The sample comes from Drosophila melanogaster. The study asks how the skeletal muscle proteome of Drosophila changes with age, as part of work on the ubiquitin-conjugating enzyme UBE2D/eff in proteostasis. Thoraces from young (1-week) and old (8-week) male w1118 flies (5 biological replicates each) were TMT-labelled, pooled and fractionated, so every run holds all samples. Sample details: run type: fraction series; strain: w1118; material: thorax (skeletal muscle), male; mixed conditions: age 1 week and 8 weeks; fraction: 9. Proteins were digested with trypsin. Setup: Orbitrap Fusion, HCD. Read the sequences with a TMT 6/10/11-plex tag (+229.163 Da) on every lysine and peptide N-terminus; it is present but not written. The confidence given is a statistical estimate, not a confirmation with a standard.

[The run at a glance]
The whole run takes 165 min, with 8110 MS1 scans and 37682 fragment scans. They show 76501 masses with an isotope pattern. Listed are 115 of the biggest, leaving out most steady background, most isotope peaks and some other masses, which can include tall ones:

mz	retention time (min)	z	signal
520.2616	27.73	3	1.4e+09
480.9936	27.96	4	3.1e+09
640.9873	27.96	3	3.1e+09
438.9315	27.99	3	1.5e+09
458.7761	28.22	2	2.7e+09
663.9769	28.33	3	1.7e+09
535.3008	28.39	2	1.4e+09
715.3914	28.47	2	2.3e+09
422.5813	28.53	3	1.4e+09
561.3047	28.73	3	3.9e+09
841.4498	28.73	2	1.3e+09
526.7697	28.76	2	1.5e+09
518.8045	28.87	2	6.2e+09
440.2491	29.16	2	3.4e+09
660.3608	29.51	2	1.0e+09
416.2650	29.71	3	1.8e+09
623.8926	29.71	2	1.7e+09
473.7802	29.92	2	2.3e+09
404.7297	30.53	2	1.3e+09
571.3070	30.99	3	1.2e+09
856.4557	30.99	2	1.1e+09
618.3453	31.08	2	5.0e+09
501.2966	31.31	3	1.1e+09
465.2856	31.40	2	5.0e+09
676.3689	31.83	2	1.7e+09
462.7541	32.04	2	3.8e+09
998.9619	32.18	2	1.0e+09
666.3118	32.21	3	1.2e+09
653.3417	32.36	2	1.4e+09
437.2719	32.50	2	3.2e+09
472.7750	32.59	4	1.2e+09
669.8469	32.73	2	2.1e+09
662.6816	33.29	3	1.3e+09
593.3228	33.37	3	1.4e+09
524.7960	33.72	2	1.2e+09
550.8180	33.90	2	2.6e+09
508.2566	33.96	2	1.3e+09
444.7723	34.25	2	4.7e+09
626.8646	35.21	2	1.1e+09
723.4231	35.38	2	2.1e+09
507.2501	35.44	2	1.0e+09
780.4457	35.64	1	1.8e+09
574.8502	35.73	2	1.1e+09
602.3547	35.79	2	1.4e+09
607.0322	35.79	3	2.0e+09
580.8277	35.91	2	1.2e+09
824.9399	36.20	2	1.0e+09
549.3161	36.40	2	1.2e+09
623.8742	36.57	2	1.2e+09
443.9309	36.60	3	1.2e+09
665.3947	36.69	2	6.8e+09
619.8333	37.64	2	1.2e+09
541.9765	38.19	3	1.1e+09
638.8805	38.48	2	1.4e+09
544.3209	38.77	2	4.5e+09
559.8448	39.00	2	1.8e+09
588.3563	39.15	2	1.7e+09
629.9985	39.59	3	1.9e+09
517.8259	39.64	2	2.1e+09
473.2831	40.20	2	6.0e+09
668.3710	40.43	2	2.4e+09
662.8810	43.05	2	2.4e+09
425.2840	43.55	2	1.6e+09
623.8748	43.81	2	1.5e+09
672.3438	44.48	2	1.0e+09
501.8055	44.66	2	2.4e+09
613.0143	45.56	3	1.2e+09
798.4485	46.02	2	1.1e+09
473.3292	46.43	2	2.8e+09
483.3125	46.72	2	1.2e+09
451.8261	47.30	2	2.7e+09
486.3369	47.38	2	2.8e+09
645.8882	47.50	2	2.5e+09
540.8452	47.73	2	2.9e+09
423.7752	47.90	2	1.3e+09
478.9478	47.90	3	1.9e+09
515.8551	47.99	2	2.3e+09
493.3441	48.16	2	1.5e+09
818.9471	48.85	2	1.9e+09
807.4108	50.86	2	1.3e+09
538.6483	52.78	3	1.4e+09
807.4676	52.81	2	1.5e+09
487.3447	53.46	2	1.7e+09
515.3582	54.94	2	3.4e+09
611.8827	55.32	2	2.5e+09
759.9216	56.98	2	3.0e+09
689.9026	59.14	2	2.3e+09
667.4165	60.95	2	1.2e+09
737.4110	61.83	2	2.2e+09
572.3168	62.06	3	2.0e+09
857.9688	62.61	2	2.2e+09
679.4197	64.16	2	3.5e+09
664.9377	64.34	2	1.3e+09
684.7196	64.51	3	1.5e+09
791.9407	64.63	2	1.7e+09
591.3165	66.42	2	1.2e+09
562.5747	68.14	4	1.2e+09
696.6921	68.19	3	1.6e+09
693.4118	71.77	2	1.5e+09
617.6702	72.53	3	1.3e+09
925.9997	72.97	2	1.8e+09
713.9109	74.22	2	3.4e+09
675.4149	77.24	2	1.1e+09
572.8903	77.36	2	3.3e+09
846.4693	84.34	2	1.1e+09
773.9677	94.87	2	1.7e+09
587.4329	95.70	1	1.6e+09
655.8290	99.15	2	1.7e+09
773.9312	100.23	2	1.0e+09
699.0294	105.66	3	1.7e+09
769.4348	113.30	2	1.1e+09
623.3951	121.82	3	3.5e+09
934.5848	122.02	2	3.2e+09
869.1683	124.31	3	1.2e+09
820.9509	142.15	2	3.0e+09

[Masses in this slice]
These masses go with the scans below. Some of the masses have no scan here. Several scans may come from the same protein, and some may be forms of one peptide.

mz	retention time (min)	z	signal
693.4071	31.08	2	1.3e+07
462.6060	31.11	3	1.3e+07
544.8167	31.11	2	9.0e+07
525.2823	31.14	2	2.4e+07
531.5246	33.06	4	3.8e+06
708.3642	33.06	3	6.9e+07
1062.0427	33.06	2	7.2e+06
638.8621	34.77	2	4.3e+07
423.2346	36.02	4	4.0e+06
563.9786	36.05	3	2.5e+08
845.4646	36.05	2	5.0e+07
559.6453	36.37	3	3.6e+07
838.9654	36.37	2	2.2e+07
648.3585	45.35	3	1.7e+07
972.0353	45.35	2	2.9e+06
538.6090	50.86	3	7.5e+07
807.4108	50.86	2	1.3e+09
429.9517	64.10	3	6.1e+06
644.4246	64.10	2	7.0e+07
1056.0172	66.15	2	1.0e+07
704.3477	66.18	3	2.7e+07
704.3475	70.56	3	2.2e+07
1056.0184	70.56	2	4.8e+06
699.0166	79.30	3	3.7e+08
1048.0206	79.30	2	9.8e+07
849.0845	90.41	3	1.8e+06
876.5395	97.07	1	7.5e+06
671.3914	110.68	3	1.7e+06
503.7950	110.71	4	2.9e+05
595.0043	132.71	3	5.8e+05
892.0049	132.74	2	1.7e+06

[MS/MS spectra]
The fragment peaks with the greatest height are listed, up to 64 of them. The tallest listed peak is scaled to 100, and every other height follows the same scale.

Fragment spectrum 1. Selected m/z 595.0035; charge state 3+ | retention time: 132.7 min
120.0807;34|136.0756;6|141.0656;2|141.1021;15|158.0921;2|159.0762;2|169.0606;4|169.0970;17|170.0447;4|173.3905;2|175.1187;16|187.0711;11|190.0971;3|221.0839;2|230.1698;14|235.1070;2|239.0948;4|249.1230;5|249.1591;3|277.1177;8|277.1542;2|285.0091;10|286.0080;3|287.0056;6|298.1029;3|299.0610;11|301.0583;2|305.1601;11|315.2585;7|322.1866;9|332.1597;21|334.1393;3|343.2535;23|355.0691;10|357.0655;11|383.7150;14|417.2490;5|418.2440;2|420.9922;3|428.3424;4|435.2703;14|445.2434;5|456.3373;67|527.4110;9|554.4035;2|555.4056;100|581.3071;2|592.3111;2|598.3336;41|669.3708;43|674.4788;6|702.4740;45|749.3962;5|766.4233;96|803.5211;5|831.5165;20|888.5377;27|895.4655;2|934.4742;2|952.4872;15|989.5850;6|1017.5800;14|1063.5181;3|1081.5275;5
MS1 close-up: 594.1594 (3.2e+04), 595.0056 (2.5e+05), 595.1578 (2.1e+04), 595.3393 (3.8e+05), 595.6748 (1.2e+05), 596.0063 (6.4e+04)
Fragment ions:
y1	175.1187
y2	322.1866
y3	435.2703
y4	598.3336
y5	669.3708
y6	766.4233
y6 2+	383.7150
y7	895.4655
y8	952.4872
y9	1081.5275
b1	343.2535
b2	456.3373
b3	555.4056
b4	702.4740
b5	831.5165
b6	888.5377
b7	1017.5800
y1-NH3	158.0921
y2-NH3	305.1601
y3-NH3	418.2440
y4-NH3	581.3071
y6-NH3	749.3962
y8-H2O	934.4742
y9-H2O	1063.5181
a1	315.2585
a2	428.3424
a3	527.4110
a4	674.4788
a5	803.5211
a7	989.5850
int. PA-CO	141.1021
int. EG-CO	159.0762
int. EG-H2O	169.0606
int. PA	169.0970
int. EG	187.0711
int. AY	235.1070
int. FE-CO	249.1230
int. YI-CO	249.1591
int. FE	277.1177
int. YI	277.1542
int. PAY	332.1597
int. FEG	334.1393
int. PAYI	445.2434
int. PAYIF	592.3111
imm(F)	120.0807
imm(Y)	136.0756
cleaved tag	230.1698
Call: LLVFEGEPAYIFR
ID confidence: confident
Protein: Cryptochrome-1 (cry, O77059)

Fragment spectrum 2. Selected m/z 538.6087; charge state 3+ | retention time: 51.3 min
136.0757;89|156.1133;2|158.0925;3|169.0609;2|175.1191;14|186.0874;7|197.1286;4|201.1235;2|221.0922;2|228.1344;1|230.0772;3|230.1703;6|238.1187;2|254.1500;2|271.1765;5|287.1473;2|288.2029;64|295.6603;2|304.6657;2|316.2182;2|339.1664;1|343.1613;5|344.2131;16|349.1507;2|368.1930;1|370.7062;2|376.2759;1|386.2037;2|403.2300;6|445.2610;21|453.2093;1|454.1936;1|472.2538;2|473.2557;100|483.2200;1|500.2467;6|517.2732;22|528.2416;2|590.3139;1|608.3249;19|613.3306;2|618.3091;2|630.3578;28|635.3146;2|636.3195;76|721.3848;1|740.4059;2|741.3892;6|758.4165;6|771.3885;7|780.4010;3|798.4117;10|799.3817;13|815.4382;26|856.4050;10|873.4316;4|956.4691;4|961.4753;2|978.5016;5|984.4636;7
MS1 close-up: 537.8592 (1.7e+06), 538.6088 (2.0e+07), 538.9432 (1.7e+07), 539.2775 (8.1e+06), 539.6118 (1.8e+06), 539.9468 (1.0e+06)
Fragment ions:
y1	175.1191
y2	288.2029
y3	403.2300
y4	517.2732
y5	630.3578
y6	758.4165
y7	815.4382
y8	978.5016
b1	344.2131
b2	473.2557
b3	636.3195
b4	799.3817
b5	856.4050
b6	984.4636
y1-NH3	158.0925
y2-NH3	271.1765
y3-NH3	386.2037
y4-NH3	500.2467
y5-NH3	613.3306
y6-H2O	740.4059
y6-NH3	741.3892
y6-H2O 2+	370.7062
y7-NH3	798.4117
y8-NH3	961.4753
b3-H2O	618.3091
a1	316.2182
a2	445.2610
a3	608.3249
a4	771.3885
a6	956.4691
int. GQ	186.0874
int. YG	221.0922
int. LN	228.1344
int. ND	230.0772
int. LND	343.1613
int. YGQ	349.1507
imm(Y)	136.0757
cleaved tag	230.1703
Call: NEYYGQLNDLR
ID confidence: confident
Protein: Isoform BABDB of Myosin heavy chain, muscle (Mhc, P05661-3) (or a close relative)

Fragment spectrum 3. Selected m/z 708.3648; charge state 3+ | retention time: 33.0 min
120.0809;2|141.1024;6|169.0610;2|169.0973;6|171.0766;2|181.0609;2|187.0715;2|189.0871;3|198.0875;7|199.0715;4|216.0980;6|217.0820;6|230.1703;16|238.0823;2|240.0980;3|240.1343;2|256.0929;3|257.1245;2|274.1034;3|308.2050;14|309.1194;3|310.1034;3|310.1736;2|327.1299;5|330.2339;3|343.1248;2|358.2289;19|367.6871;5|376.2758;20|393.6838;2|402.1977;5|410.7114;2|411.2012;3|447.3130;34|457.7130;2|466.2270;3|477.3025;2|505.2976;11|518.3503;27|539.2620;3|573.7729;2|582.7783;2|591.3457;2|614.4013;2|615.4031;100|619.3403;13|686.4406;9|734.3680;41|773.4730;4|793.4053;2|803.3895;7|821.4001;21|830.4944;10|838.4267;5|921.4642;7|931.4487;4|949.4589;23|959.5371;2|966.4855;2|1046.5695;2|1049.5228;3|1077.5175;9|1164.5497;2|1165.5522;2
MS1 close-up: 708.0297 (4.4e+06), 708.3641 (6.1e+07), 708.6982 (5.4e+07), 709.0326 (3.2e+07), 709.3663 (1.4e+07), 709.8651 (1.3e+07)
Fragment ions:
y1	376.2758
y2	447.3130
y3	518.3503
y4	615.4031
y4 2+	308.2050
y5	686.4406
y6	773.4730
y7	830.4944
y8	959.5371
y9	1046.5695
b1	358.2289
b2	505.2976
b3	619.3403
b4	734.3680
b5	821.4001
b6	949.4589
b7	1077.5175
b8	1164.5497
b5-H2O	803.3895
b6-H2O	931.4487
a1	330.2339
a2	477.3025
a3	591.3457
a5	793.4053
a6	921.4642
a7	1049.5228
int. AP-CO	141.1024
int. EG-H2O	169.0610
int. AP	169.0973
int. EG	187.0715
int. SE-CO	189.0871
int. SQ-H2O	198.0875
int. SE-H2O	199.0715
int. SQ	216.0980
int. SE	217.0820
int. APA	240.1343
int. SEG-H2O	256.0929
int. QQ	257.1245
int. SEG	274.1034
imm(F)	120.0809
cleaved tag	230.1703
b8 isotope	1165.5522
Call: QFNDSQQSEGSAPAAK
ID confidence: confident
Protein: UPF0389 protein CG9231 (CG9231, Q9VW12)

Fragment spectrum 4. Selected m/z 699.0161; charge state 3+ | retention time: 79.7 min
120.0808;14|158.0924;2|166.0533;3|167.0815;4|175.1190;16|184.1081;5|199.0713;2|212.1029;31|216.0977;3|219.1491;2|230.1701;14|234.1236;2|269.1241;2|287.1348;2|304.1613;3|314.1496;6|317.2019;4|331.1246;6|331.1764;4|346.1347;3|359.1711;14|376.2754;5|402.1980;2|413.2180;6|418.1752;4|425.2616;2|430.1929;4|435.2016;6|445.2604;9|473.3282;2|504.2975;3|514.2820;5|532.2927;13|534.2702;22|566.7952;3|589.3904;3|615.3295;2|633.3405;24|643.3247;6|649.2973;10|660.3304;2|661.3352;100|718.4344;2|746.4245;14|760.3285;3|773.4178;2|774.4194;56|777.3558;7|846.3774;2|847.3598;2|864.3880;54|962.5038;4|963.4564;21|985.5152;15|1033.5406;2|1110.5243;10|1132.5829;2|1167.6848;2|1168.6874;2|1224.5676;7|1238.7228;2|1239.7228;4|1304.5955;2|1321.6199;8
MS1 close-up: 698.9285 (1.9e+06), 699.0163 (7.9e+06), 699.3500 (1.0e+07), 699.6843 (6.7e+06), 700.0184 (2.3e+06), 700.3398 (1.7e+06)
Fragment ions:
y1	175.1190
y2	304.1613
y3	435.2016
y4	534.2702
y5	649.2973
y6	777.3558
y7	864.3880
y8	963.4564
y9	1110.5243
y10	1224.5676
y11	1321.6199
b1	317.2019
b2	445.2604
b3	532.2927
b4	661.3352
b5	774.4194
b7	985.5152
b8	1132.5829
y1-NH3	158.0924
y2-NH3	287.1348
y3-NH3	418.1752
y6-NH3	760.3285
y7-H2O	846.3774
y7-NH3	847.3598
y11-NH3	1304.5955
b3-H2O	514.2820
b4-H2O	643.3247
a3	504.2975
a4	633.3405
a5	746.4245
int. PN-CO	184.1081
int. PN	212.1029
int. QS	216.0977
int. SQD	331.1246
int. PNF	359.1711
int. VSQD	430.1929
imm(F)	120.0808
cleaved tag	230.1701
Call: SQSEIPNFVSQDVMER
ID confidence: confident
Protein: UPF0389 protein CG9231 (CG9231, Q9VW12)

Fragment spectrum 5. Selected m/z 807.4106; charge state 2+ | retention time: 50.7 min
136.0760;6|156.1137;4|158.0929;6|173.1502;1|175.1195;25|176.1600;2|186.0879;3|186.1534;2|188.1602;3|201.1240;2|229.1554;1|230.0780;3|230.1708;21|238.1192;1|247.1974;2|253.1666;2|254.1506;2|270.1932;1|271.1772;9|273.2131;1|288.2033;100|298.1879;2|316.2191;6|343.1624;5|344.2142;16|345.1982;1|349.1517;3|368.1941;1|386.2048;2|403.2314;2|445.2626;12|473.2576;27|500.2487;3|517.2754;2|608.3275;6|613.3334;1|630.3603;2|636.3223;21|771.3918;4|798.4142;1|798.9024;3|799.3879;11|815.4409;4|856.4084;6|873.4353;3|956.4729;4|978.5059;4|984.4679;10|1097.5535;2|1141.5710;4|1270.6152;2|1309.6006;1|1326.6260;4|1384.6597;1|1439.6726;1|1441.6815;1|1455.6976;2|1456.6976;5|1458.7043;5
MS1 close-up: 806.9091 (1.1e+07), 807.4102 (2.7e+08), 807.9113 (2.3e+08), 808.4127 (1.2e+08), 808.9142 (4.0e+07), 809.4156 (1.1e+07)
Same neutral mass as scan 2, at another charge. Recurring here: scan 2's b6, y1, y2, y3, y4, y5, y7 and y8.
Fragment ions:
y1	175.1195
y2	288.2033
y3	403.2314
y4	517.2754
y5	630.3603
y7	815.4409
y8	978.5059
y9	1141.5710
y10	1270.6152
b1	344.2142
b2	473.2576
b3	636.3223
b4	799.3879
b5	856.4084
b6	984.4679
b7	1097.5535
b9	1326.6260
y1-NH3	158.0929
y2-H2O	270.1932
y2-NH3	271.1772
y3-NH3	386.2048
y4-NH3	500.2487
y5-NH3	613.3334
b9-NH3	1309.6006
a1	316.2191
a2	445.2626
a3	608.3275
a4	771.3918
a6	956.4729
prec-H2O 2+	798.4142
prec-NH3 2+	798.9024
int. GQ	186.0879
int. ND	230.0780
int. LND	343.1624
int. YGQ	349.1517
imm(Y)	136.0760
cleaved tag	230.1708
Call: NEYYGQLNDLR
ID confidence: confident
Protein: Isoform BABDB of Myosin heavy chain, muscle (Mhc, P05661-3) (or a close relative)

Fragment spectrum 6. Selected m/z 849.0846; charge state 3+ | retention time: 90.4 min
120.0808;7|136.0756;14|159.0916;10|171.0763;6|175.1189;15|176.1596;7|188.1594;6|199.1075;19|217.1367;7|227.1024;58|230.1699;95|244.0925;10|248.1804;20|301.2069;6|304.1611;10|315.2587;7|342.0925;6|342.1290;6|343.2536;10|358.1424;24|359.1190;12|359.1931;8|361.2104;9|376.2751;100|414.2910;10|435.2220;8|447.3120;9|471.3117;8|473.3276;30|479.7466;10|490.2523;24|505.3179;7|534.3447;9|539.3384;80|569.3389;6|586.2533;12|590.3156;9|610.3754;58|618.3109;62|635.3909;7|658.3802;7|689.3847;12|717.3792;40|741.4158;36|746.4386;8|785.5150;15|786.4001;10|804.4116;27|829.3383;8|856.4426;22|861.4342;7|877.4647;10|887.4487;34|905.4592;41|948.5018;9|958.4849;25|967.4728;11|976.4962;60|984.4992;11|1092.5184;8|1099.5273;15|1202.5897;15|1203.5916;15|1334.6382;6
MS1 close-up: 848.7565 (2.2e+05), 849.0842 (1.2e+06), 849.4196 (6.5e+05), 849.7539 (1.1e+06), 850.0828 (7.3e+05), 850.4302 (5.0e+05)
Fragment ions:
y1	376.2751
y2	539.3384
y3	610.3754
y4	741.4158
y5	856.4426
y6	984.4992
y7	1099.5273
b1	361.2104
b2	490.2523
b3	618.3109
b4	717.3792
b5	804.4116
b6	905.4592
b7	976.4962
b9	1202.5897
y6-NH3	967.4728
b5-H2O	786.4001
b6-H2O	887.4487
b7-H2O	958.4849
a3	590.3156
a4	689.3847
a6	877.4647
a7	948.5018
int. PE-CO	199.1075
int. PE	227.1024
int. DQ	244.0925
int. PEM	358.1424
int. DQD	359.1190
int. VSTA	359.1931
int. PEMLD	586.2533
imm(Y)	136.0756
cleaved tag	230.1699
b9 isotope	1203.5916
Call: MEQVSTAPEMLDQDMAYK
ID confidence: confident
Protein: NAD kinase 2, mitochondrial (Nadk2, A0A0B4KEG0)

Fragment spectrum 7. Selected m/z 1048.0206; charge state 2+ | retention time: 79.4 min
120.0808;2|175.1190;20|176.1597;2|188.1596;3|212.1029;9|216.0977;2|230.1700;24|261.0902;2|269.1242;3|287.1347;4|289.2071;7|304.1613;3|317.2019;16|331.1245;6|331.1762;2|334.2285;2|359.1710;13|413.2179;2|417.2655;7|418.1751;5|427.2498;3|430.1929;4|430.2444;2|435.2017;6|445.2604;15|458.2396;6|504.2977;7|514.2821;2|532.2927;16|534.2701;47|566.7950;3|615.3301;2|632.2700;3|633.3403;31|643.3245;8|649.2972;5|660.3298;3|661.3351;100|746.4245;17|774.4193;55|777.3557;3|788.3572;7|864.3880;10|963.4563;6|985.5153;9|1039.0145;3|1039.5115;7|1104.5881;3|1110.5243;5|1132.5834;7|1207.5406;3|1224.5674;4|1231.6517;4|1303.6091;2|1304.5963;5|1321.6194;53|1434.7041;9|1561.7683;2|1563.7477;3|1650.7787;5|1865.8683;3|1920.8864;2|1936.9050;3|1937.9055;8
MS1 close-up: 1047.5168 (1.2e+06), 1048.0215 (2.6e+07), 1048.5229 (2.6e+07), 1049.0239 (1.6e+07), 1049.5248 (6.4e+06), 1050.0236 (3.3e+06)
The same neutral mass as scan 4, in a different charge state and at about the same time. Recurring here: that scan's y4, y5, y6, y7, y8, y9, y10 and y11.
Fragment ions:
y1	175.1190
y2	304.1613
y3	435.2017
y4	534.2701
y5	649.2972
y6	777.3557
y7	864.3880
y8	963.4563
y9	1110.5243
y10	1224.5674
y11	1321.6194
y12	1434.7041
y13	1563.7477
y14	1650.7787
b1	317.2019
b2	445.2604
b3	532.2927
b4	661.3351
b5	774.4193
b7	985.5153
b8	1132.5834
b9	1231.6517
b12	1561.7683
y2-NH3	287.1347
y3-NH3	418.1751
y5-NH3	632.2700
y10-NH3	1207.5406
y11-H2O	1303.6091
y11-NH3	1304.5963
b2-H2O	427.2498
b3-H2O	514.2821
b4-H2O	643.3245
a1	289.2071
a2	417.2655
a3	504.2977
a4	633.3403
a5	746.4245
a8	1104.5881
prec-H2O 2+	1039.0145
prec-NH3 2+	1039.5115
int. PN	212.1029
int. QS	216.0977
int. ME	261.0902
int. SQD	331.1245
int. PNF	359.1710
int. VSQD	430.1929
int. PNFV	458.2396
imm(F)	120.0808
cleaved tag	230.1700
Call: SQSEIPNFVSQDVMER
ID confidence: confident
Protein: UPF0389 protein CG9231 (CG9231, Q9VW12)

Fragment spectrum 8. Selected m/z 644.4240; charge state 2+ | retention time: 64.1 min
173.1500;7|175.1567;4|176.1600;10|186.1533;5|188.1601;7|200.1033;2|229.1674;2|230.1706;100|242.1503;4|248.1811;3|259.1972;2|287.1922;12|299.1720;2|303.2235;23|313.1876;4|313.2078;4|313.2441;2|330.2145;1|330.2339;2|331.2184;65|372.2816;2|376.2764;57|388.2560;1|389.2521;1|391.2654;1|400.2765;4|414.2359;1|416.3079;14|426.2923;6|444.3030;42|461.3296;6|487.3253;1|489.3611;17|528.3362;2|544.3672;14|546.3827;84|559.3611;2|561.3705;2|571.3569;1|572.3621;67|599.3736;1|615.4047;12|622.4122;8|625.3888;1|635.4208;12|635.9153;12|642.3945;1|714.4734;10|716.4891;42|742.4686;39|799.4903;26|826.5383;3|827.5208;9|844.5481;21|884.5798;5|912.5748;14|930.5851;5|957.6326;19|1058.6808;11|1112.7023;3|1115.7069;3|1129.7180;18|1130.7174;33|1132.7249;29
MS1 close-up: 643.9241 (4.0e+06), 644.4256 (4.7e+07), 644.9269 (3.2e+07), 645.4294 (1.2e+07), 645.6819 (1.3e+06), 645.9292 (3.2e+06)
Fragment ions:
y1	376.2764
y2	489.3611
y3	546.3827
y5	716.4891
y6	844.5481
y7	957.6326
b1	331.2184
b2	444.3030
b3	572.3621
b5	742.4686
b6	799.4903
b7	912.5748
y6-NH3	827.5208
b2-H2O	426.2923
b4-H2O	625.3888
a1	303.2235
a2	416.3079
a3	544.3672
a5	714.4734
a7	884.5798
prec-H2O 2+	635.4208
prec-NH3 2+	635.9153
int. QA	200.1033
int. LQ	242.1503
int. QAV	299.1720
int. LQA	313.1876
cleaved tag	230.1706
Call: TLQAVGLK
ID confidence: probable
Protein: Fas-associated factor (Faf2, O77047)

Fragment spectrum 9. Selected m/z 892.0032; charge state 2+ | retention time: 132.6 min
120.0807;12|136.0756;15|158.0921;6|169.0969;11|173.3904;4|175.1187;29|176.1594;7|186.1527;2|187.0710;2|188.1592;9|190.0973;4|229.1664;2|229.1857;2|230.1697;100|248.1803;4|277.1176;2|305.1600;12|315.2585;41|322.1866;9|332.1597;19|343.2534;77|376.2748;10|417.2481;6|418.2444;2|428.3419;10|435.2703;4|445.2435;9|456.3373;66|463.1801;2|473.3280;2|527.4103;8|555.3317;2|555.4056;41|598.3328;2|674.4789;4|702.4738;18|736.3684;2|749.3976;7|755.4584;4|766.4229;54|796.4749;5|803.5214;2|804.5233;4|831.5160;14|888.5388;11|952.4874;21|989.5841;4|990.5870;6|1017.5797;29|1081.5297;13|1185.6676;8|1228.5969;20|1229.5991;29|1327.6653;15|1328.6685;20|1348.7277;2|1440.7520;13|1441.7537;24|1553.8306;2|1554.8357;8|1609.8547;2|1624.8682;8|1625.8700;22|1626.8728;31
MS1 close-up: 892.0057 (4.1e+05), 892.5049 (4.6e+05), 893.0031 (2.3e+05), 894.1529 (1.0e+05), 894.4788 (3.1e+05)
The same neutral mass as scan 1, in a different charge state and at about the same time. Recurring here: scan 1's b7, y1, y2, y3, y4, y6, y8 and y9.
Fragment ions:
y1	175.1187
y2	322.1866
y3	435.2703
y4	598.3328
y6	766.4229
y8	952.4874
y9	1081.5297
y10	1228.5969
y11	1327.6653
y12	1440.7520
b1	343.2534
b2	456.3373
b3	555.4056
b4	702.4738
b5	831.5160
b6	888.5388
b7	1017.5797
b9	1185.6676
b10	1348.7277
y1-NH3	158.0921
y2-NH3	305.1600
y3-NH3	418.2444
y6-NH3	749.3976
a1	315.2585
a2	428.3419
a3	527.4103
a4	674.4789
a5	803.5214
a7	989.5841
int. PA	169.0969
int. EG	187.0710
int. FE	277.1176
int. PAY	332.1597
int. PAYI	445.2435
int. FEGE	463.1801
imm(F)	120.0807
imm(Y)	136.0756
cleaved tag	230.1697
y10 isotope	1229.5991
y11 isotope	1328.6685
Call: LLVFEGEPAYIFR
ID confidence: confident
Protein: Cryptochrome-1 (cry, O77059)

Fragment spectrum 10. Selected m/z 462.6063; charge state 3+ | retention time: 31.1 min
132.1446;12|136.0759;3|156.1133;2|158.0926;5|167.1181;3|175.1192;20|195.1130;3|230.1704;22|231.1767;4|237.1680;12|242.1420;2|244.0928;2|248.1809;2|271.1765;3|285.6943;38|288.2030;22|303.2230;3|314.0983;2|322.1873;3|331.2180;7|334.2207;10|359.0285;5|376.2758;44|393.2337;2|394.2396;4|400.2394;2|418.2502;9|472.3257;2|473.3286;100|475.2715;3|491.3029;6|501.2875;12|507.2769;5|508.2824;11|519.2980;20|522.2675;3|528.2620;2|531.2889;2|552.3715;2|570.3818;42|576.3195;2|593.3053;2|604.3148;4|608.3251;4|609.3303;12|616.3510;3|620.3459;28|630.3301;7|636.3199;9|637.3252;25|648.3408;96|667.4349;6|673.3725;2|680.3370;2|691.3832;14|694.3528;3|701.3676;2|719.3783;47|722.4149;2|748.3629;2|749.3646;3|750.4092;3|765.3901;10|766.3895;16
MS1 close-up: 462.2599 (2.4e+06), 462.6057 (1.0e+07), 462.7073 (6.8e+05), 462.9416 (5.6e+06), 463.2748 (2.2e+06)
Fragment ions:
y1	376.2758
y2	473.3286
y2 2+	237.1680
y3	570.3818
y3 2+	285.6943
y4	667.4349
y4 2+	334.2207
b1	331.2180
b2	418.2502
b3	519.2980
b4	648.3408
b5	719.3783
y3-H2O	552.3715
b2-H2O	400.2394
b3-H2O	501.2875
b4-H2O	630.3301
b5-H2O	701.3676
a1	303.2230
a3	491.3029
a4	620.3459
a5	691.3832
int. PP-CO	167.1181
int. PP	195.1130
cleaved tag	230.1704
Call: TSTEAPPPK
ID confidence: confident
Protein: Cortactin, isoform A (Cortactin, Q9VDF4)

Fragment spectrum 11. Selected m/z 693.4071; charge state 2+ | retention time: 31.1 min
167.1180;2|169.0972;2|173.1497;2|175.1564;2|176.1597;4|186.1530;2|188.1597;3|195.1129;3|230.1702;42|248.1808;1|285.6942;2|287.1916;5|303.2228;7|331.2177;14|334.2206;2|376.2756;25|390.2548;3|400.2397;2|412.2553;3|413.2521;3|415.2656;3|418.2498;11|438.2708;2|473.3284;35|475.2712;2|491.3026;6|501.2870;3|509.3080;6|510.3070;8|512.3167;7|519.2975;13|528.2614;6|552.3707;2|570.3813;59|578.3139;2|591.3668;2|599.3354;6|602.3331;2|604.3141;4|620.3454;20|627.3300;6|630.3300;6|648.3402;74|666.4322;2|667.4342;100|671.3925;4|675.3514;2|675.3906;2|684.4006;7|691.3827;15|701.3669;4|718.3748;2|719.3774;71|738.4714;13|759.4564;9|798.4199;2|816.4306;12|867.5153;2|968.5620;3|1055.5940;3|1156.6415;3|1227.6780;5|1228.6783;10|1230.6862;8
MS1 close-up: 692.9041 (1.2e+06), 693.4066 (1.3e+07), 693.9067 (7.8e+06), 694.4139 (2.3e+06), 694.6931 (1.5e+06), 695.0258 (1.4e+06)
Same neutral mass as scan 10, at another charge and at about the same time. The peaks in common include that scan's b3, b4, b5, y1, y2, y3, y4 and y4 2+.
Fragment ions:
y1	376.2756
y2	473.3284
y3	570.3813
y4	667.4342
y4 2+	334.2206
y5	738.4714
y6	867.5153
y7	968.5620
y8	1055.5940
b1	331.2177
b2	418.2498
b3	519.2975
b4	648.3402
b5	719.3774
b6	816.4306
y3-H2O	552.3707
b2-H2O	400.2397
b3-H2O	501.2870
b4-H2O	630.3300
b5-H2O	701.3669
b6-H2O	798.4199
a1	303.2228
a2	390.2548
a3	491.3026
a4	620.3454
a5	691.3827
prec-H2O 2+	684.4006
int. PP-CO	167.1180
int. AP	169.0972
int. PP	195.1129
cleaved tag	230.1702
Call: TSTEAPPPK
ID confidence: confident
Protein: Cortactin, isoform A (Cortactin, Q9VDF4)

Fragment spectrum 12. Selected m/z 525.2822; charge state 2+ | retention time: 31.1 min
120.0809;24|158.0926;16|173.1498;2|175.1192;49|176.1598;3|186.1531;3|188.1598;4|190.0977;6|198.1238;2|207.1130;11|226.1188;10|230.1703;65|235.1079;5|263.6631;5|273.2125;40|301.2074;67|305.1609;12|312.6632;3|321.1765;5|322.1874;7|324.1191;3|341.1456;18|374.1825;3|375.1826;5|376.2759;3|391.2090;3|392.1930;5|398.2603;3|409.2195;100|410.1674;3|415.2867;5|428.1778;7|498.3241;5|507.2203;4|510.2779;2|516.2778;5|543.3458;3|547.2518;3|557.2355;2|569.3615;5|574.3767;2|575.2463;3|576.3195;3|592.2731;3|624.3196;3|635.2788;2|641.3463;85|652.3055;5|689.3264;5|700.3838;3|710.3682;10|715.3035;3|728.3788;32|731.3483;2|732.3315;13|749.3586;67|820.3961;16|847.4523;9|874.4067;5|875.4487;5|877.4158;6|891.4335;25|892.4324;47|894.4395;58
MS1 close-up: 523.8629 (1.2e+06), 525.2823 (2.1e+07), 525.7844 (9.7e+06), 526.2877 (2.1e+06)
Fragment ions:
y1	175.1192
y2	322.1874
y3	409.2195
y5	652.3055
y6	749.3586
y6 2+	375.1826
b1	301.2074
b2	398.2603
b4	641.3463
b5	728.3788
b6	875.4487
y1-NH3	158.0926
y2-NH3	305.1609
y3-H2O	391.2090
y3-NH3	392.1930
y4-NH3	507.2203
y5-NH3	635.2788
y6-H2O	731.3483
y6-NH3	732.3315
b4-NH3	624.3196
b5-H2O	710.3682
a1	273.2125
a3	498.3241
a5	700.3838
a6	847.4523
prec-H2O 2+	516.2778
int. PQ-CO	198.1238
int. SF-CO	207.1130
int. PQ	226.1188
int. SF	235.1079
int. PQD	341.1456
int. PQDS	428.1778
int. PQDSF	575.2463
imm(F)	120.0809
cleaved tag	230.1703
Call: APQDSFR
ID confidence: probable
Protein: peptidylprolyl isomerase (zda, Q7K3D4)

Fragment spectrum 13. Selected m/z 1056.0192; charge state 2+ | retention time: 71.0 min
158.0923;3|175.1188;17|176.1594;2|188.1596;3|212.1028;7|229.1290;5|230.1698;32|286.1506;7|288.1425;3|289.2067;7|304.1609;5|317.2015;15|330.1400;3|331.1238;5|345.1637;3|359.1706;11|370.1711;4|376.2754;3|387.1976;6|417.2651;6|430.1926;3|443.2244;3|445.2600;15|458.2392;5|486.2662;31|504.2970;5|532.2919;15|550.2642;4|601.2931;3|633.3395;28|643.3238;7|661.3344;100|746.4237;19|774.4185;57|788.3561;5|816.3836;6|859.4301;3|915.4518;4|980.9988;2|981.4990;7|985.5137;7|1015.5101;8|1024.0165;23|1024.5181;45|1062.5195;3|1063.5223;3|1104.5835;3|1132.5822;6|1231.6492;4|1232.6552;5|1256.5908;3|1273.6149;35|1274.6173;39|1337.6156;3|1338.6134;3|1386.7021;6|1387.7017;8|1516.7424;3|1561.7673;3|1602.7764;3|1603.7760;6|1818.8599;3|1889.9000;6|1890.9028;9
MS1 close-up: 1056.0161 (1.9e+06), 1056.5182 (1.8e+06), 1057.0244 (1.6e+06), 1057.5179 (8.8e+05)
Relative to scan 7, this peptide measures about 16.00 Da heavier. Shared peaks include scan 7's b4, b5, b7, b8, b9, b12, y1 and y2. Moved by the same mass: scan 7's y4 to 550.2642, y11 to 1337.6156.
Fragment ions:
y1	175.1188
y2	304.1609
y4	550.2642
y11	1337.6156
b1	317.2015
b2	445.2600
b3	532.2919
b4	661.3344
b5	774.4185
b7	985.5137
b8	1132.5822
b9	1231.6492
b12	1561.7673
y1-NH3	158.0923
y2-H2O	286.1506
y3-CH4SO	387.1976
y4-CH4SO	486.2662
y5-CH4SO	601.2931
y7-CH4SO	816.3836
y8-CH4SO	915.4518
y9-CH4SO	1062.5195
y11-CH4SO	1273.6149
y12-CH4SO	1386.7021
y14-CH4SO	1602.7764
b4-H2O	643.3238
a1	289.2067
a2	417.2651
a3	504.2970
a4	633.3395
a5	746.4237
a8	1104.5835
prec-CH4SO 2+	1024.0165
int. PN	212.1028
int. SQD	331.1238
int. PNF	359.1706
int. VSQD	430.1926
int. PNFV	458.2392
cleaved tag	230.1698
prec-CH4SO 2+ isotope	1024.5181
y9-CH4SO isotope	1063.5223
b9 isotope	1232.6552
y11-CH4SO isotope	1274.6173
y11 isotope	1338.6134
y12-CH4SO isotope	1387.7017
y14-CH4SO isotope	1603.7760
Call: SQSEIPNFVSQDVM[Oxidation]ER
ID confidence: confident
Protein: UPF0389 protein CG9231 (CG9231, Q9VW12)

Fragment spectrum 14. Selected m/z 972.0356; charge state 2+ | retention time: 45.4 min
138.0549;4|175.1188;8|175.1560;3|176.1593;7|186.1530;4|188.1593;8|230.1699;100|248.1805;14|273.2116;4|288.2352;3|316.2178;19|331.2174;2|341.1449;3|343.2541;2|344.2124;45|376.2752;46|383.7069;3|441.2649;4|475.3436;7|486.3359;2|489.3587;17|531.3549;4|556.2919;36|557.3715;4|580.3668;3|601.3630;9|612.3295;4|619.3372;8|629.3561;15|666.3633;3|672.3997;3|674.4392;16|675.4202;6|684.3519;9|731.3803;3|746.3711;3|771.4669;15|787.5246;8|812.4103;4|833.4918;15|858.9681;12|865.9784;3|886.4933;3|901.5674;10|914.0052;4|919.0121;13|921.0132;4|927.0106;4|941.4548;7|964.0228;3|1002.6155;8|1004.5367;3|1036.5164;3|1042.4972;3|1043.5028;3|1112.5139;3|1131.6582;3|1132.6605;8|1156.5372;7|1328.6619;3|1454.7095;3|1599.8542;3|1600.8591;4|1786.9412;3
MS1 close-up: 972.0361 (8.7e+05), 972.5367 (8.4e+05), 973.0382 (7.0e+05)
Fragment ions:
y1	376.2752
y2	489.3587
y4	674.4392
y5	787.5246
y6	901.5674
y7	1002.6155
y8	1131.6582
y12	1599.8542
b1	344.2124
b2	441.2649
b3	556.2919
b4	684.3519
b5	812.4103
b6	941.4548
b7	1042.4972
b8	1156.5372
b11	1454.7095
a1	316.2178
int. PDQ	341.1449
cleaved tag	230.1699
b7 isotope	1043.5028
y12 isotope	1600.8591
Call: NPDQQETNLGQIK
ID confidence: confident
Protein: SD27876p (CG14985, Q7YU93)

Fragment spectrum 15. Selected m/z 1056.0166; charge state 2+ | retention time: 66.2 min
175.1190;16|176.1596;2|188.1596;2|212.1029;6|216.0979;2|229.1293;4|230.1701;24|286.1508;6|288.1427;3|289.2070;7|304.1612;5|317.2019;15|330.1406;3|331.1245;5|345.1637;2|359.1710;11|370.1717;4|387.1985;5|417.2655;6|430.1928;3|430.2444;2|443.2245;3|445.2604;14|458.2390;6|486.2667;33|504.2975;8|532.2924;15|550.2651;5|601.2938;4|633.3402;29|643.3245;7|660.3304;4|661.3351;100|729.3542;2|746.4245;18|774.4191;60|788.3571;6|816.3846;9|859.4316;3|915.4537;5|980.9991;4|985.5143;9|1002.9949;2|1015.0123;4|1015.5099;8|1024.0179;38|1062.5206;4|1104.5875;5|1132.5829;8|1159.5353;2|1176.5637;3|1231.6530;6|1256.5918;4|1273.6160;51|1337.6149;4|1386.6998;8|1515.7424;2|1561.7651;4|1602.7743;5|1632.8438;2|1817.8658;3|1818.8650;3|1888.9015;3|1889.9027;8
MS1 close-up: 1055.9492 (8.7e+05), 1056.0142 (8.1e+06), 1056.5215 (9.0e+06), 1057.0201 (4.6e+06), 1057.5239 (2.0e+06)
Same precursor as scan 13, but 5 min earlier. Recurring here: scan 13's b7, b8, b9, b12, y1, y2, y4 and y11.
Fragment ions:
y1	175.1190
y2	304.1612
y4	550.2651
y11	1337.6149
b1	317.2019
b2	445.2604
b3	532.2924
b4	661.3351
b5	774.4191
b7	985.5143
b8	1132.5829
b9	1231.6530
b12	1561.7651
y2-H2O	286.1508
y3-CH4SO	387.1985
y4-CH4SO	486.2667
y5-CH4SO	601.2938
y6-CH4SO	729.3542
y7-CH4SO	816.3846
y8-CH4SO	915.4537
y9-CH4SO	1062.5206
y10-CH4SO	1176.5637
y11-CH4SO	1273.6160
y12-CH4SO	1386.6998
y13-CH4SO	1515.7424
y14-CH4SO	1602.7743
b4-H2O	643.3245
a1	289.2070
a2	417.2655
a3	504.2975
a4	633.3402
a5	746.4245
a8	1104.5875
prec-CH4SO 2+	1024.0179
int. PN	212.1029
int. QS	216.0979
int. SQD	331.1245
int. PNF	359.1710
int. VSQD	430.1928
int. PNFV	458.2390
cleaved tag	230.1701
Call: SQSEIPNFVSQDVM[Oxidation]ER
ID confidence: confident
Protein: UPF0389 protein CG9231 (CG9231, Q9VW12)

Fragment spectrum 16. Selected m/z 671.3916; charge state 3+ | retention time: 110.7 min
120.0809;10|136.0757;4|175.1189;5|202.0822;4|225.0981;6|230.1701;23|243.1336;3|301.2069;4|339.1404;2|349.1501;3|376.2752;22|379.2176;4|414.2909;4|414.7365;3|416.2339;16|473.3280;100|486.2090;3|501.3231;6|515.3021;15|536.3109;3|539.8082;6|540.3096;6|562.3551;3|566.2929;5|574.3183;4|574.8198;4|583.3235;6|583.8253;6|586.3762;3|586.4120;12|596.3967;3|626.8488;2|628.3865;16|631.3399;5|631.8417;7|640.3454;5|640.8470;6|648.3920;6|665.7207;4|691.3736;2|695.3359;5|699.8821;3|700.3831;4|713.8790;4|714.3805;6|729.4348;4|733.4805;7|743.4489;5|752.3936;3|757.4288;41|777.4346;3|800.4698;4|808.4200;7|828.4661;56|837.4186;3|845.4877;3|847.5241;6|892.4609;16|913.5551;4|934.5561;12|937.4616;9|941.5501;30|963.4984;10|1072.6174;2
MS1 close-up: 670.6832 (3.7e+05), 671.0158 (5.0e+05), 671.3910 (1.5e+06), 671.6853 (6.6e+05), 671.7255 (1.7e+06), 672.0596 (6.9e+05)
Fragment ions:
y1	376.2752
y2	473.3280
y3	586.4120
y4	733.4805
y5	847.5241
y6	934.5561
y7 2+	536.3109
b1	301.2069
b2	416.2339
b3	515.3021
b4	628.3865
b5	757.4288
b6	828.4661
b7	941.5501
b8 2+	539.8082
b9 2+	583.3235
b10 2+	640.3454
b11 2+	713.8790
b9-H2O 2+	574.3183
b10-H2O 2+	631.3399
a5	729.4348
a6	800.4698
a7	913.5551
prec-NH3 3+	665.7207
int. SN	202.0822
int. HS	225.0981
int. LE	243.1336
int. HSN	339.1404
int. SNF	349.1501
int. HSNF	486.2090
imm(F)	120.0809
cleaved tag	230.1701
b8 2+ isotope	540.3096
b9-H2O 2+ isotope	574.8198
b9 2+ isotope	583.8253
b10-H2O 2+ isotope	631.8417
b10 2+ isotope	640.8470
b11 2+ isotope	714.3805
Call: ADVLEALHSNFLPK
ID confidence: confident
Protein: Cullin 3, isoform F (Cul3, Q8IP45)

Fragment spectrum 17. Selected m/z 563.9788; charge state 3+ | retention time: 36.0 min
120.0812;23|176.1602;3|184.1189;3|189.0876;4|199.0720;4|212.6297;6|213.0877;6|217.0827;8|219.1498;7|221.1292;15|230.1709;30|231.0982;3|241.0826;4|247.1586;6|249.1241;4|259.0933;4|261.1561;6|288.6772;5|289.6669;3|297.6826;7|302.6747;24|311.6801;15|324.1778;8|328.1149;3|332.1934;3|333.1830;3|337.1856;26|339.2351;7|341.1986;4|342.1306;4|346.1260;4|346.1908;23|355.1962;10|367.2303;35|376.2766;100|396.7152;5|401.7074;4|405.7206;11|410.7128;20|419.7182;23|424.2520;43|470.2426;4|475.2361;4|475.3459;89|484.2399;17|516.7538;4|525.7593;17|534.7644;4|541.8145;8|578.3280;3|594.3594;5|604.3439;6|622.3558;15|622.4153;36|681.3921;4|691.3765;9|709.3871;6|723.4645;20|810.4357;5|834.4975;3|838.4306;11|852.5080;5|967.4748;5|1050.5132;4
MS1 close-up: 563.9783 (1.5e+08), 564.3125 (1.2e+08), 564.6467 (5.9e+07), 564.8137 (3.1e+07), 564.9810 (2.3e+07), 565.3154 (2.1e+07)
Fragment ions:
y1	376.2766
y2	475.3459
y3	622.4153
y4	723.4645
y5	852.5080
b1	367.2303
b1 2+	184.1189
b2	424.2520
b2 2+	212.6297
b3 2+	261.1561
b4	622.3558
b4 2+	311.6801
b5	709.3871
b5 2+	355.1962
b6	838.4306
b6 2+	419.7182
b7	967.4748
b7 2+	484.2399
b8 2+	534.7644
y5-H2O	834.4975
b4-H2O	604.3439
b4-H2O 2+	302.6747
b5-H2O	691.3765
b5-H2O 2+	346.1908
b6-H2O 2+	410.7128
b7-H2O 2+	475.2361
b8-H2O	1050.5132
b8-H2O 2+	525.7593
a1	339.2351
a4	594.3594
a5	681.3921
a6	810.4357
int. TS	189.0876
int. SE-H2O	199.0720
int. ET-H2O	213.0877
int. SE	217.0827
int. TF-CO	221.1292
int. ET	231.0982
int. EE-H2O	241.0826
int. TF	249.1241
int. EE	259.0933
int. SEE-H2O	328.1149
int. SEE	346.1260
imm(F)	120.0812
cleaved tag	230.1709
Call: HGPTSEETFVK
ID confidence: confident
Protein: Ubiquitin carboxyl-terminal hydrolase (Uch, P35122)

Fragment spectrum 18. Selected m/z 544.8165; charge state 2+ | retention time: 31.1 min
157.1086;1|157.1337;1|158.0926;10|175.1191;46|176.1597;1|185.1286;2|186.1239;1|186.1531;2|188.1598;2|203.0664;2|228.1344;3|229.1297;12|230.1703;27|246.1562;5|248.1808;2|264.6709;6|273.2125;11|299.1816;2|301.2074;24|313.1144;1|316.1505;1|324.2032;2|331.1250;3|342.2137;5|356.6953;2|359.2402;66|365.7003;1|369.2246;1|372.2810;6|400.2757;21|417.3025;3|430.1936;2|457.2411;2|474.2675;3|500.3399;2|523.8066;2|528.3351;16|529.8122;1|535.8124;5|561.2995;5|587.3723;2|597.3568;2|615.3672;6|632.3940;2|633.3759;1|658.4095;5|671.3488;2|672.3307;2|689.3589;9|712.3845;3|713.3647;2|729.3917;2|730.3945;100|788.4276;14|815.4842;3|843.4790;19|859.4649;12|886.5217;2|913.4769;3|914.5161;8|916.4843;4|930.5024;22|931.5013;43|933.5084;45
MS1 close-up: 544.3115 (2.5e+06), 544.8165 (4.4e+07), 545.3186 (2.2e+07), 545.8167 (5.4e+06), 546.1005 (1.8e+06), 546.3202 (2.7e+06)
Fragment ions:
y1	175.1191
y2	246.1562
y3	359.2402
y4	474.2675
y5	561.2995
y6	689.3589
y7	788.4276
b1	301.2074
b2	400.2757
b3	528.3351
b4	615.3672
b5	730.3945
b6	843.4790
b7	914.5161
y1-H2O	157.1086
y1-NH3	158.0926
y2-NH3	229.1297
y3-NH3	342.2137
y4-NH3	457.2411
y6-H2O	671.3488
y6-NH3	672.3307
b4-H2O	597.3568
b5-H2O	712.3845
b5-NH3	713.3647
a1	273.2125
a2	372.2810
a3	500.3399
a4	587.3723
a6	815.4842
a7	886.5217
prec-H2O 2+	535.8124
int. LA-CO	157.1337
int. LA	185.1286
int. SD	203.0664
int. VQ	228.1344
int. QSD-H2O	313.1144
int. SDL	316.1505
int. QSD	331.1250
int. VQSD	430.1936
cleaved tag	230.1703
Call: AVQSDLAR
ID confidence: confident
Protein: peptidylprolyl isomerase (zda, Q7K3D4)

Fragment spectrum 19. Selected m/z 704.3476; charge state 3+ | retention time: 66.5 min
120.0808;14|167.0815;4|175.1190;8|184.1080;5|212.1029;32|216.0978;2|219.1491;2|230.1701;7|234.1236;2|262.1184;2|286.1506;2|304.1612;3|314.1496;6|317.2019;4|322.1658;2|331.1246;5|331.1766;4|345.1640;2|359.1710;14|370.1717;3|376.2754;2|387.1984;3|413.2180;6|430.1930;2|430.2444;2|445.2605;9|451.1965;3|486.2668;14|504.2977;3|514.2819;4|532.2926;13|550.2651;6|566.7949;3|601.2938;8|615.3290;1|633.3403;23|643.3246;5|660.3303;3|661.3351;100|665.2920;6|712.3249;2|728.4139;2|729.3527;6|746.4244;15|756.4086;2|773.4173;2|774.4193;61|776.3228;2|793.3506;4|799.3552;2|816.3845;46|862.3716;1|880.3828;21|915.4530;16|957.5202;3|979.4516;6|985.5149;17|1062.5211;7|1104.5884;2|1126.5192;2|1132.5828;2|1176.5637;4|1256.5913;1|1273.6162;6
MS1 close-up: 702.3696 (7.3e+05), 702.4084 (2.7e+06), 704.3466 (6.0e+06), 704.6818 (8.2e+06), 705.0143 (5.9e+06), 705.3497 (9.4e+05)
The same neutral mass as scan 15, at another charge and at about the same time. Recurring here: scan 15's b3, b4, b5, b7, b8, y1, y2 and y4.
Fragment ions:
y1	175.1190
y2	304.1612
y3	451.1965
y4	550.2651
y5	665.2920
y6	793.3506
y7	880.3828
y8	979.4516
y9	1126.5192
b1	317.2019
b2	445.2605
b3	532.2926
b4	661.3351
b5	774.4193
b7	985.5149
b8	1132.5828
y2-H2O	286.1506
y3-CH4SO	387.1984
y4-CH4SO	486.2668
y5-CH4SO	601.2938
y6-CH4SO	729.3527
y6-NH3	776.3228
y7-CH4SO	816.3845
y7-H2O	862.3716
y8-CH4SO	915.4530
y9-CH4SO	1062.5211
y10-CH4SO	1176.5637
y11-CH4SO	1273.6162
b3-H2O	514.2819
b4-H2O	643.3246
b5-H2O	756.4086
a3	504.2977
a4	633.3403
a5	746.4244
a7	957.5202
a8	1104.5884
int. PN-CO	184.1080
int. PN	212.1029
int. QS	216.0978
int. NF-CO	234.1236
int. NF	262.1184
int. SQD	331.1246
int. PNF	359.1710
int. VSQD	430.1930
imm(F)	120.0808
cleaved tag	230.1701
Call: SQSEIPNFVSQDVM[Oxidation]ER
ID confidence: confident
Protein: UPF0389 protein CG9231 (CG9231, Q9VW12)

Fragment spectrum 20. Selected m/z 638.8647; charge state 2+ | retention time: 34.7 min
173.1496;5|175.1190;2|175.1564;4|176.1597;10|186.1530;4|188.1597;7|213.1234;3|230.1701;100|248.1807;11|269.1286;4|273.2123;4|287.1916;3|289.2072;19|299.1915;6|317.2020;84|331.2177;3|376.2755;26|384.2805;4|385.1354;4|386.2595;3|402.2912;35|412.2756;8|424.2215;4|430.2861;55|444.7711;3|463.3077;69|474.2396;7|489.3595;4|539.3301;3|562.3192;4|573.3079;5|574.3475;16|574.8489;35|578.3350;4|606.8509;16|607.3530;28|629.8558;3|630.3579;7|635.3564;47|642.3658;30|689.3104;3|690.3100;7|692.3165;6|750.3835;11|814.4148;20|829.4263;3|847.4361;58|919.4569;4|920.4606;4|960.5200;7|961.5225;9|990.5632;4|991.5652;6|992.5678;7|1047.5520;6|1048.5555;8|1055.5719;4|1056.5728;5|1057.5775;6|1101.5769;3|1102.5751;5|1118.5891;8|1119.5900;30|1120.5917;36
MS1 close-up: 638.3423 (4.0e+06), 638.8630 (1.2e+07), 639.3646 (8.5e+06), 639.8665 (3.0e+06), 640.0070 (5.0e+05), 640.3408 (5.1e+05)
Fragment ions:
y1	376.2755
y2	463.3077
y3	578.3350
y4	635.3564
y5	750.3835
y6	847.4361
y6 2+	424.2215
y7	960.5200
b1	317.2020
b2	430.2861
b4	642.3658
b6	814.4148
y6-H2O	829.4263
b2-H2O	412.2756
a1	289.2072
a2	402.2912
prec-H2O 2+	629.8558
int. PDGD	385.1354
cleaved tag	230.1701
Call: SLPDGDSK
ID confidence: probable
Protein: NAD kinase 2, mitochondrial (Nadk2, A0A0B4KEG0)

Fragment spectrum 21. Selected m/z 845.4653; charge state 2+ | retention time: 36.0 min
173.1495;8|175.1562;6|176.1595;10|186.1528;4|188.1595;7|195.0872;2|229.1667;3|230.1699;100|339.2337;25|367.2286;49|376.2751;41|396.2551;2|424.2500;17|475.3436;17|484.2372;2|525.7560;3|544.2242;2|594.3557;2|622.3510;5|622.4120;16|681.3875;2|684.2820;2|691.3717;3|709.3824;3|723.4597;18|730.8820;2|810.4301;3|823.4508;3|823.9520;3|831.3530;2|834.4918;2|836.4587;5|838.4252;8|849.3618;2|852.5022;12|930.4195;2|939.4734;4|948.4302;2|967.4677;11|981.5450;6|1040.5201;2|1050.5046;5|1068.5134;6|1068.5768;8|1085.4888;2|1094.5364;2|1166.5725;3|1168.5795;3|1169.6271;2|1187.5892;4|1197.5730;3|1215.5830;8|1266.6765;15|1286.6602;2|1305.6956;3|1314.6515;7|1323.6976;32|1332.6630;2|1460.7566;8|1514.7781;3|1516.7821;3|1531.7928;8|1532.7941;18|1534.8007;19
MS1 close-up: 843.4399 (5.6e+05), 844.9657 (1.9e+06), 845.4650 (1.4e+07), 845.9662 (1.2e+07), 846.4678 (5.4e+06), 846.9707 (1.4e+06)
Same neutral mass as scan 17, in a different charge state and at about the same time. Shared peaks include that scan's b6, b7, b7 2+, y1, y2, y3, y4 and y5.
Fragment ions:
y1	376.2751
y2	475.3436
y3	622.4120
y4	723.4597
y5	852.5022
y6	981.5450
y7	1068.5768
y8	1169.6271
y9	1266.6765
y10	1323.6976
b1	367.2286
b2	424.2500
b4	622.3510
b5	709.3824
b6	838.4252
b7	967.4677
b7 2+	484.2372
b8	1068.5134
b9	1215.5830
b10	1314.6515
y5-H2O	834.4918
y10-H2O	1305.6956
b5-H2O	691.3717
b8-H2O	1050.5046
b8-H2O 2+	525.7560
b9-H2O	1197.5730
a1	339.2337
a2	396.2551
a4	594.3557
a5	681.3875
a6	810.4301
a7	939.4734
a8	1040.5201
a9	1187.5892
a10	1286.6602
prec-H2O 2+	836.4587
int. PTSEE	544.2242
cleaved tag	230.1699
Call: HGPTSEETFVK
ID confidence: confident
Protein: Ubiquitin carboxyl-terminal hydrolase (Uch, P35122)

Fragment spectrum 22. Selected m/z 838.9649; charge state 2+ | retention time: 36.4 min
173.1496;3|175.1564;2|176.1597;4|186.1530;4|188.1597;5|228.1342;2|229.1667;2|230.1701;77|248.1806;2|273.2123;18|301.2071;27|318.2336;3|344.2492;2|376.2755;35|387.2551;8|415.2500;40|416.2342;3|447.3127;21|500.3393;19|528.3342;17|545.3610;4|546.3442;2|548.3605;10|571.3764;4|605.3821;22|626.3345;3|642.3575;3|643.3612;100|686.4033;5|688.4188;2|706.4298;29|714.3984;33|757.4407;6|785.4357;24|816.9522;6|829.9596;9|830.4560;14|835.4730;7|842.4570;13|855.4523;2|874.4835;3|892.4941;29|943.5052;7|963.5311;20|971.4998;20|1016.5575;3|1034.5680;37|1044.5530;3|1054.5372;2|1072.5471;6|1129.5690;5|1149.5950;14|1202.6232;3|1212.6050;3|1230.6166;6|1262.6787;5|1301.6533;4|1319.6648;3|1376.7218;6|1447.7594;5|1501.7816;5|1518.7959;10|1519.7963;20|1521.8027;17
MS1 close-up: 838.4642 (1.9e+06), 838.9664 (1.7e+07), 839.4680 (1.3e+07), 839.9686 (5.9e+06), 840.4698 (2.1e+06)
Fragment ions:
y1	376.2755
y2	447.3127
y3	548.3605
y4	605.3821
y5	706.4298
y6	835.4730
y7	892.4941
y8	963.5311
y9	1034.5680
y10	1149.5950
y11	1262.6787
y12	1376.7218
b1	301.2071
b2	415.2500
b3	528.3342
b4	643.3612
b5	714.3984
b6	785.4357
b7	842.4570
b8	971.4998
b9	1072.5471
b10	1129.5690
b11	1230.6166
b12	1301.6533
y5-H2O	688.4188
y7-H2O	874.4835
y9-H2O	1016.5575
b4-NH3	626.3345
b9-H2O	1054.5372
b11-H2O	1212.6050
a1	273.2123
a2	387.2551
a3	500.3393
a5	686.4033
a6	757.4407
a8	943.5052
a9	1044.5530
a11	1202.6232
prec-H2O 2+	829.9596
prec-NH3 2+	830.4560
int. NL	228.1342
cleaved tag	230.1701
Call: ANLDAAGETGTAK
ID confidence: confident
Protein: Fas-associated factor (Faf2, O77047)

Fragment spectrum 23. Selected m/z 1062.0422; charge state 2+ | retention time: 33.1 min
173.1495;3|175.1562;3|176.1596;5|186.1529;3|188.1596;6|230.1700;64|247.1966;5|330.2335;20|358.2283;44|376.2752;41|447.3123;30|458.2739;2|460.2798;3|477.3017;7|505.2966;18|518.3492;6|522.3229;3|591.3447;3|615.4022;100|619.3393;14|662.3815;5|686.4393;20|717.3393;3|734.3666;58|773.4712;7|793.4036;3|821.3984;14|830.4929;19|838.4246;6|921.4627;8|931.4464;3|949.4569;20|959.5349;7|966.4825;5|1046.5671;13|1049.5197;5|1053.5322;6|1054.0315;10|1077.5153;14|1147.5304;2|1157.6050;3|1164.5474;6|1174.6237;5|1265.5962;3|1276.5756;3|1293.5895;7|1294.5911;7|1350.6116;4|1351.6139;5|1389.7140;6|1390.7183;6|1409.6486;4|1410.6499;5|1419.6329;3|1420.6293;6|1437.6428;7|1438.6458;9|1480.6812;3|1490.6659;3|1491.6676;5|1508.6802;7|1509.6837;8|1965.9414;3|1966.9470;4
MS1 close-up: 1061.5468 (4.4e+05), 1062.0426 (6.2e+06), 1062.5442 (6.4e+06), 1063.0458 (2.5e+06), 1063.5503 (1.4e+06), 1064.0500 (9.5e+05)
The same neutral mass as scan 3, at another charge and at about the same time. The peaks in common include scan 3's y2, y3, y4, y5, y6, y7, y8 and y9.
Fragment ions:
y1	376.2752
y2	447.3123
y3	518.3492
y4	615.4022
y5	686.4393
y6	773.4712
y7	830.4929
y8	959.5349
y9	1046.5671
y10	1174.6237
y12	1389.7140
b1	358.2283
b2	505.2966
b3	619.3393
b4	734.3666
b5	821.3984
b6	949.4569
b7	1077.5153
b8	1164.5474
b9	1293.5895
b10	1350.6116
b11	1437.6428
b12	1508.6802
y10-NH3	1157.6050
b4-NH3	717.3393
b6-H2O	931.4464
b8-NH3	1147.5304
b11-H2O	1419.6329
b11-NH3	1420.6293
b12-H2O	1490.6659
a1	330.2335
a2	477.3017
a3	591.3447
a5	793.4036
a6	921.4627
a7	1049.5197
a9	1265.5962
a11	1409.6486
a12	1480.6812
prec-NH3 2+	1053.5322
cleaved tag	230.1700
prec-NH3 2+ isotope	1054.0315
b9 isotope	1294.5911
b10 isotope	1351.6139
y12 isotope	1390.7183
a11 isotope	1410.6499
b11 isotope	1438.6458
b12-H2O isotope	1491.6676
b12 isotope	1509.6837
Call: QFNDSQQSEGSAPAAK
ID confidence: confident
Protein: UPF0389 protein CG9231 (CG9231, Q9VW12)

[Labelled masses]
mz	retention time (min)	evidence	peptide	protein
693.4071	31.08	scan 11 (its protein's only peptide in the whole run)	TSTEAPPPK	Cortactin (rests on one peptide)
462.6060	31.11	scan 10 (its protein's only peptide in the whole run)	TSTEAPPPK	Cortactin (rests on one peptide)
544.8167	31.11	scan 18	AVQSDLAR	zda
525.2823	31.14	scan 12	APQDSFR	zda
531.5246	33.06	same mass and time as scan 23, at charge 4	QFNDSQQSEGSAPAAK	CG9231
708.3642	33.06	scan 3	QFNDSQQSEGSAPAAK	CG9231
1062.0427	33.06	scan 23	QFNDSQQSEGSAPAAK	CG9231
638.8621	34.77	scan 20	SLPDGDSK	Nadk2
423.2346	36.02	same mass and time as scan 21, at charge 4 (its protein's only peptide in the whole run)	HGPTSEETFVK	Uch (rests on one peptide)
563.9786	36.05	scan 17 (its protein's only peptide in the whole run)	HGPTSEETFVK	Uch (rests on one peptide)
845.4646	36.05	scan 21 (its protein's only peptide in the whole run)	HGPTSEETFVK	Uch (rests on one peptide)
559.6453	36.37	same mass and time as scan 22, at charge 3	ANLDAAGETGTAK	Faf2
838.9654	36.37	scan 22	ANLDAAGETGTAK	Faf2
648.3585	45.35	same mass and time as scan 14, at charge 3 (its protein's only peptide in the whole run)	NPDQQETNLGQIK	SD27876p (Q7YU93) (rests on one peptide)
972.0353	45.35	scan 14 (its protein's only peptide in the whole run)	NPDQQETNLGQIK	SD27876p (Q7YU93) (rests on one peptide)
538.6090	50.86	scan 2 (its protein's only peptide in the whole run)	NEYYGQLNDLR	Mhc (or a close relative) (rests on one peptide)
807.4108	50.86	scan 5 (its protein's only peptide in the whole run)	NEYYGQLNDLR	Mhc (or a close relative) (rests on one peptide)
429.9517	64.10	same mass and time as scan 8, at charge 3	TLQAVGLK	Faf2
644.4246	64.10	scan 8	TLQAVGLK	Faf2
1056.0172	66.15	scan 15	SQSEIPNFVSQDVM[Oxidation]ER	CG9231
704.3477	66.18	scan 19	SQSEIPNFVSQDVM[Oxidation]ER	CG9231
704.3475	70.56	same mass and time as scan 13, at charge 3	SQSEIPNFVSQDVM[Oxidation]ER	CG9231
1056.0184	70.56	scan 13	SQSEIPNFVSQDVM[Oxidation]ER	CG9231
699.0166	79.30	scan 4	SQSEIPNFVSQDVMER	CG9231
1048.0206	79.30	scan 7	SQSEIPNFVSQDVMER	CG9231
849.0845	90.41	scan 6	MEQVSTAPEMLDQDMAYK	Nadk2
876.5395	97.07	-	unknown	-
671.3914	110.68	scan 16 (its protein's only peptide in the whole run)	ADVLEALHSNFLPK	Cul3 (rests on one peptide)
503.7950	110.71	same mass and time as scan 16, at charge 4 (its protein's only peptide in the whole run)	ADVLEALHSNFLPK	Cul3 (rests on one peptide)
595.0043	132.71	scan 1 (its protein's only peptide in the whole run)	LLVFEGEPAYIFR	cry (rests on one peptide)
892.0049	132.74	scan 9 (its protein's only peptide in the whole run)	LLVFEGEPAYIFR	cry (rests on one peptide)

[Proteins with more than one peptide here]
- Scans 3, 4, 7, 13, 15, 19 and 23: 2 peptides of UPF0389 protein CG9231 (CG9231, Q9VW12). These scans cover residues 47-62 and 110-125 of its 125 residues.
- Scans 6 and 20: 2 peptides of NAD kinase 2, mitochondrial (Nadk2, A0A0B4KEG0). These scans cover residues 212-229 and 306-313 of its 413 residues.
- Scans 8 and 22: 2 peptides of Fas-associated factor (Faf2, O77047). These scans cover residues 427-439 and 445-452 of its 464 residues.
- Scans 12 and 18: 2 peptides of peptidylprolyl isomerase (zda, Q7K3D4). These scans cover residues 74-80 and 322-329 of its 397 residues.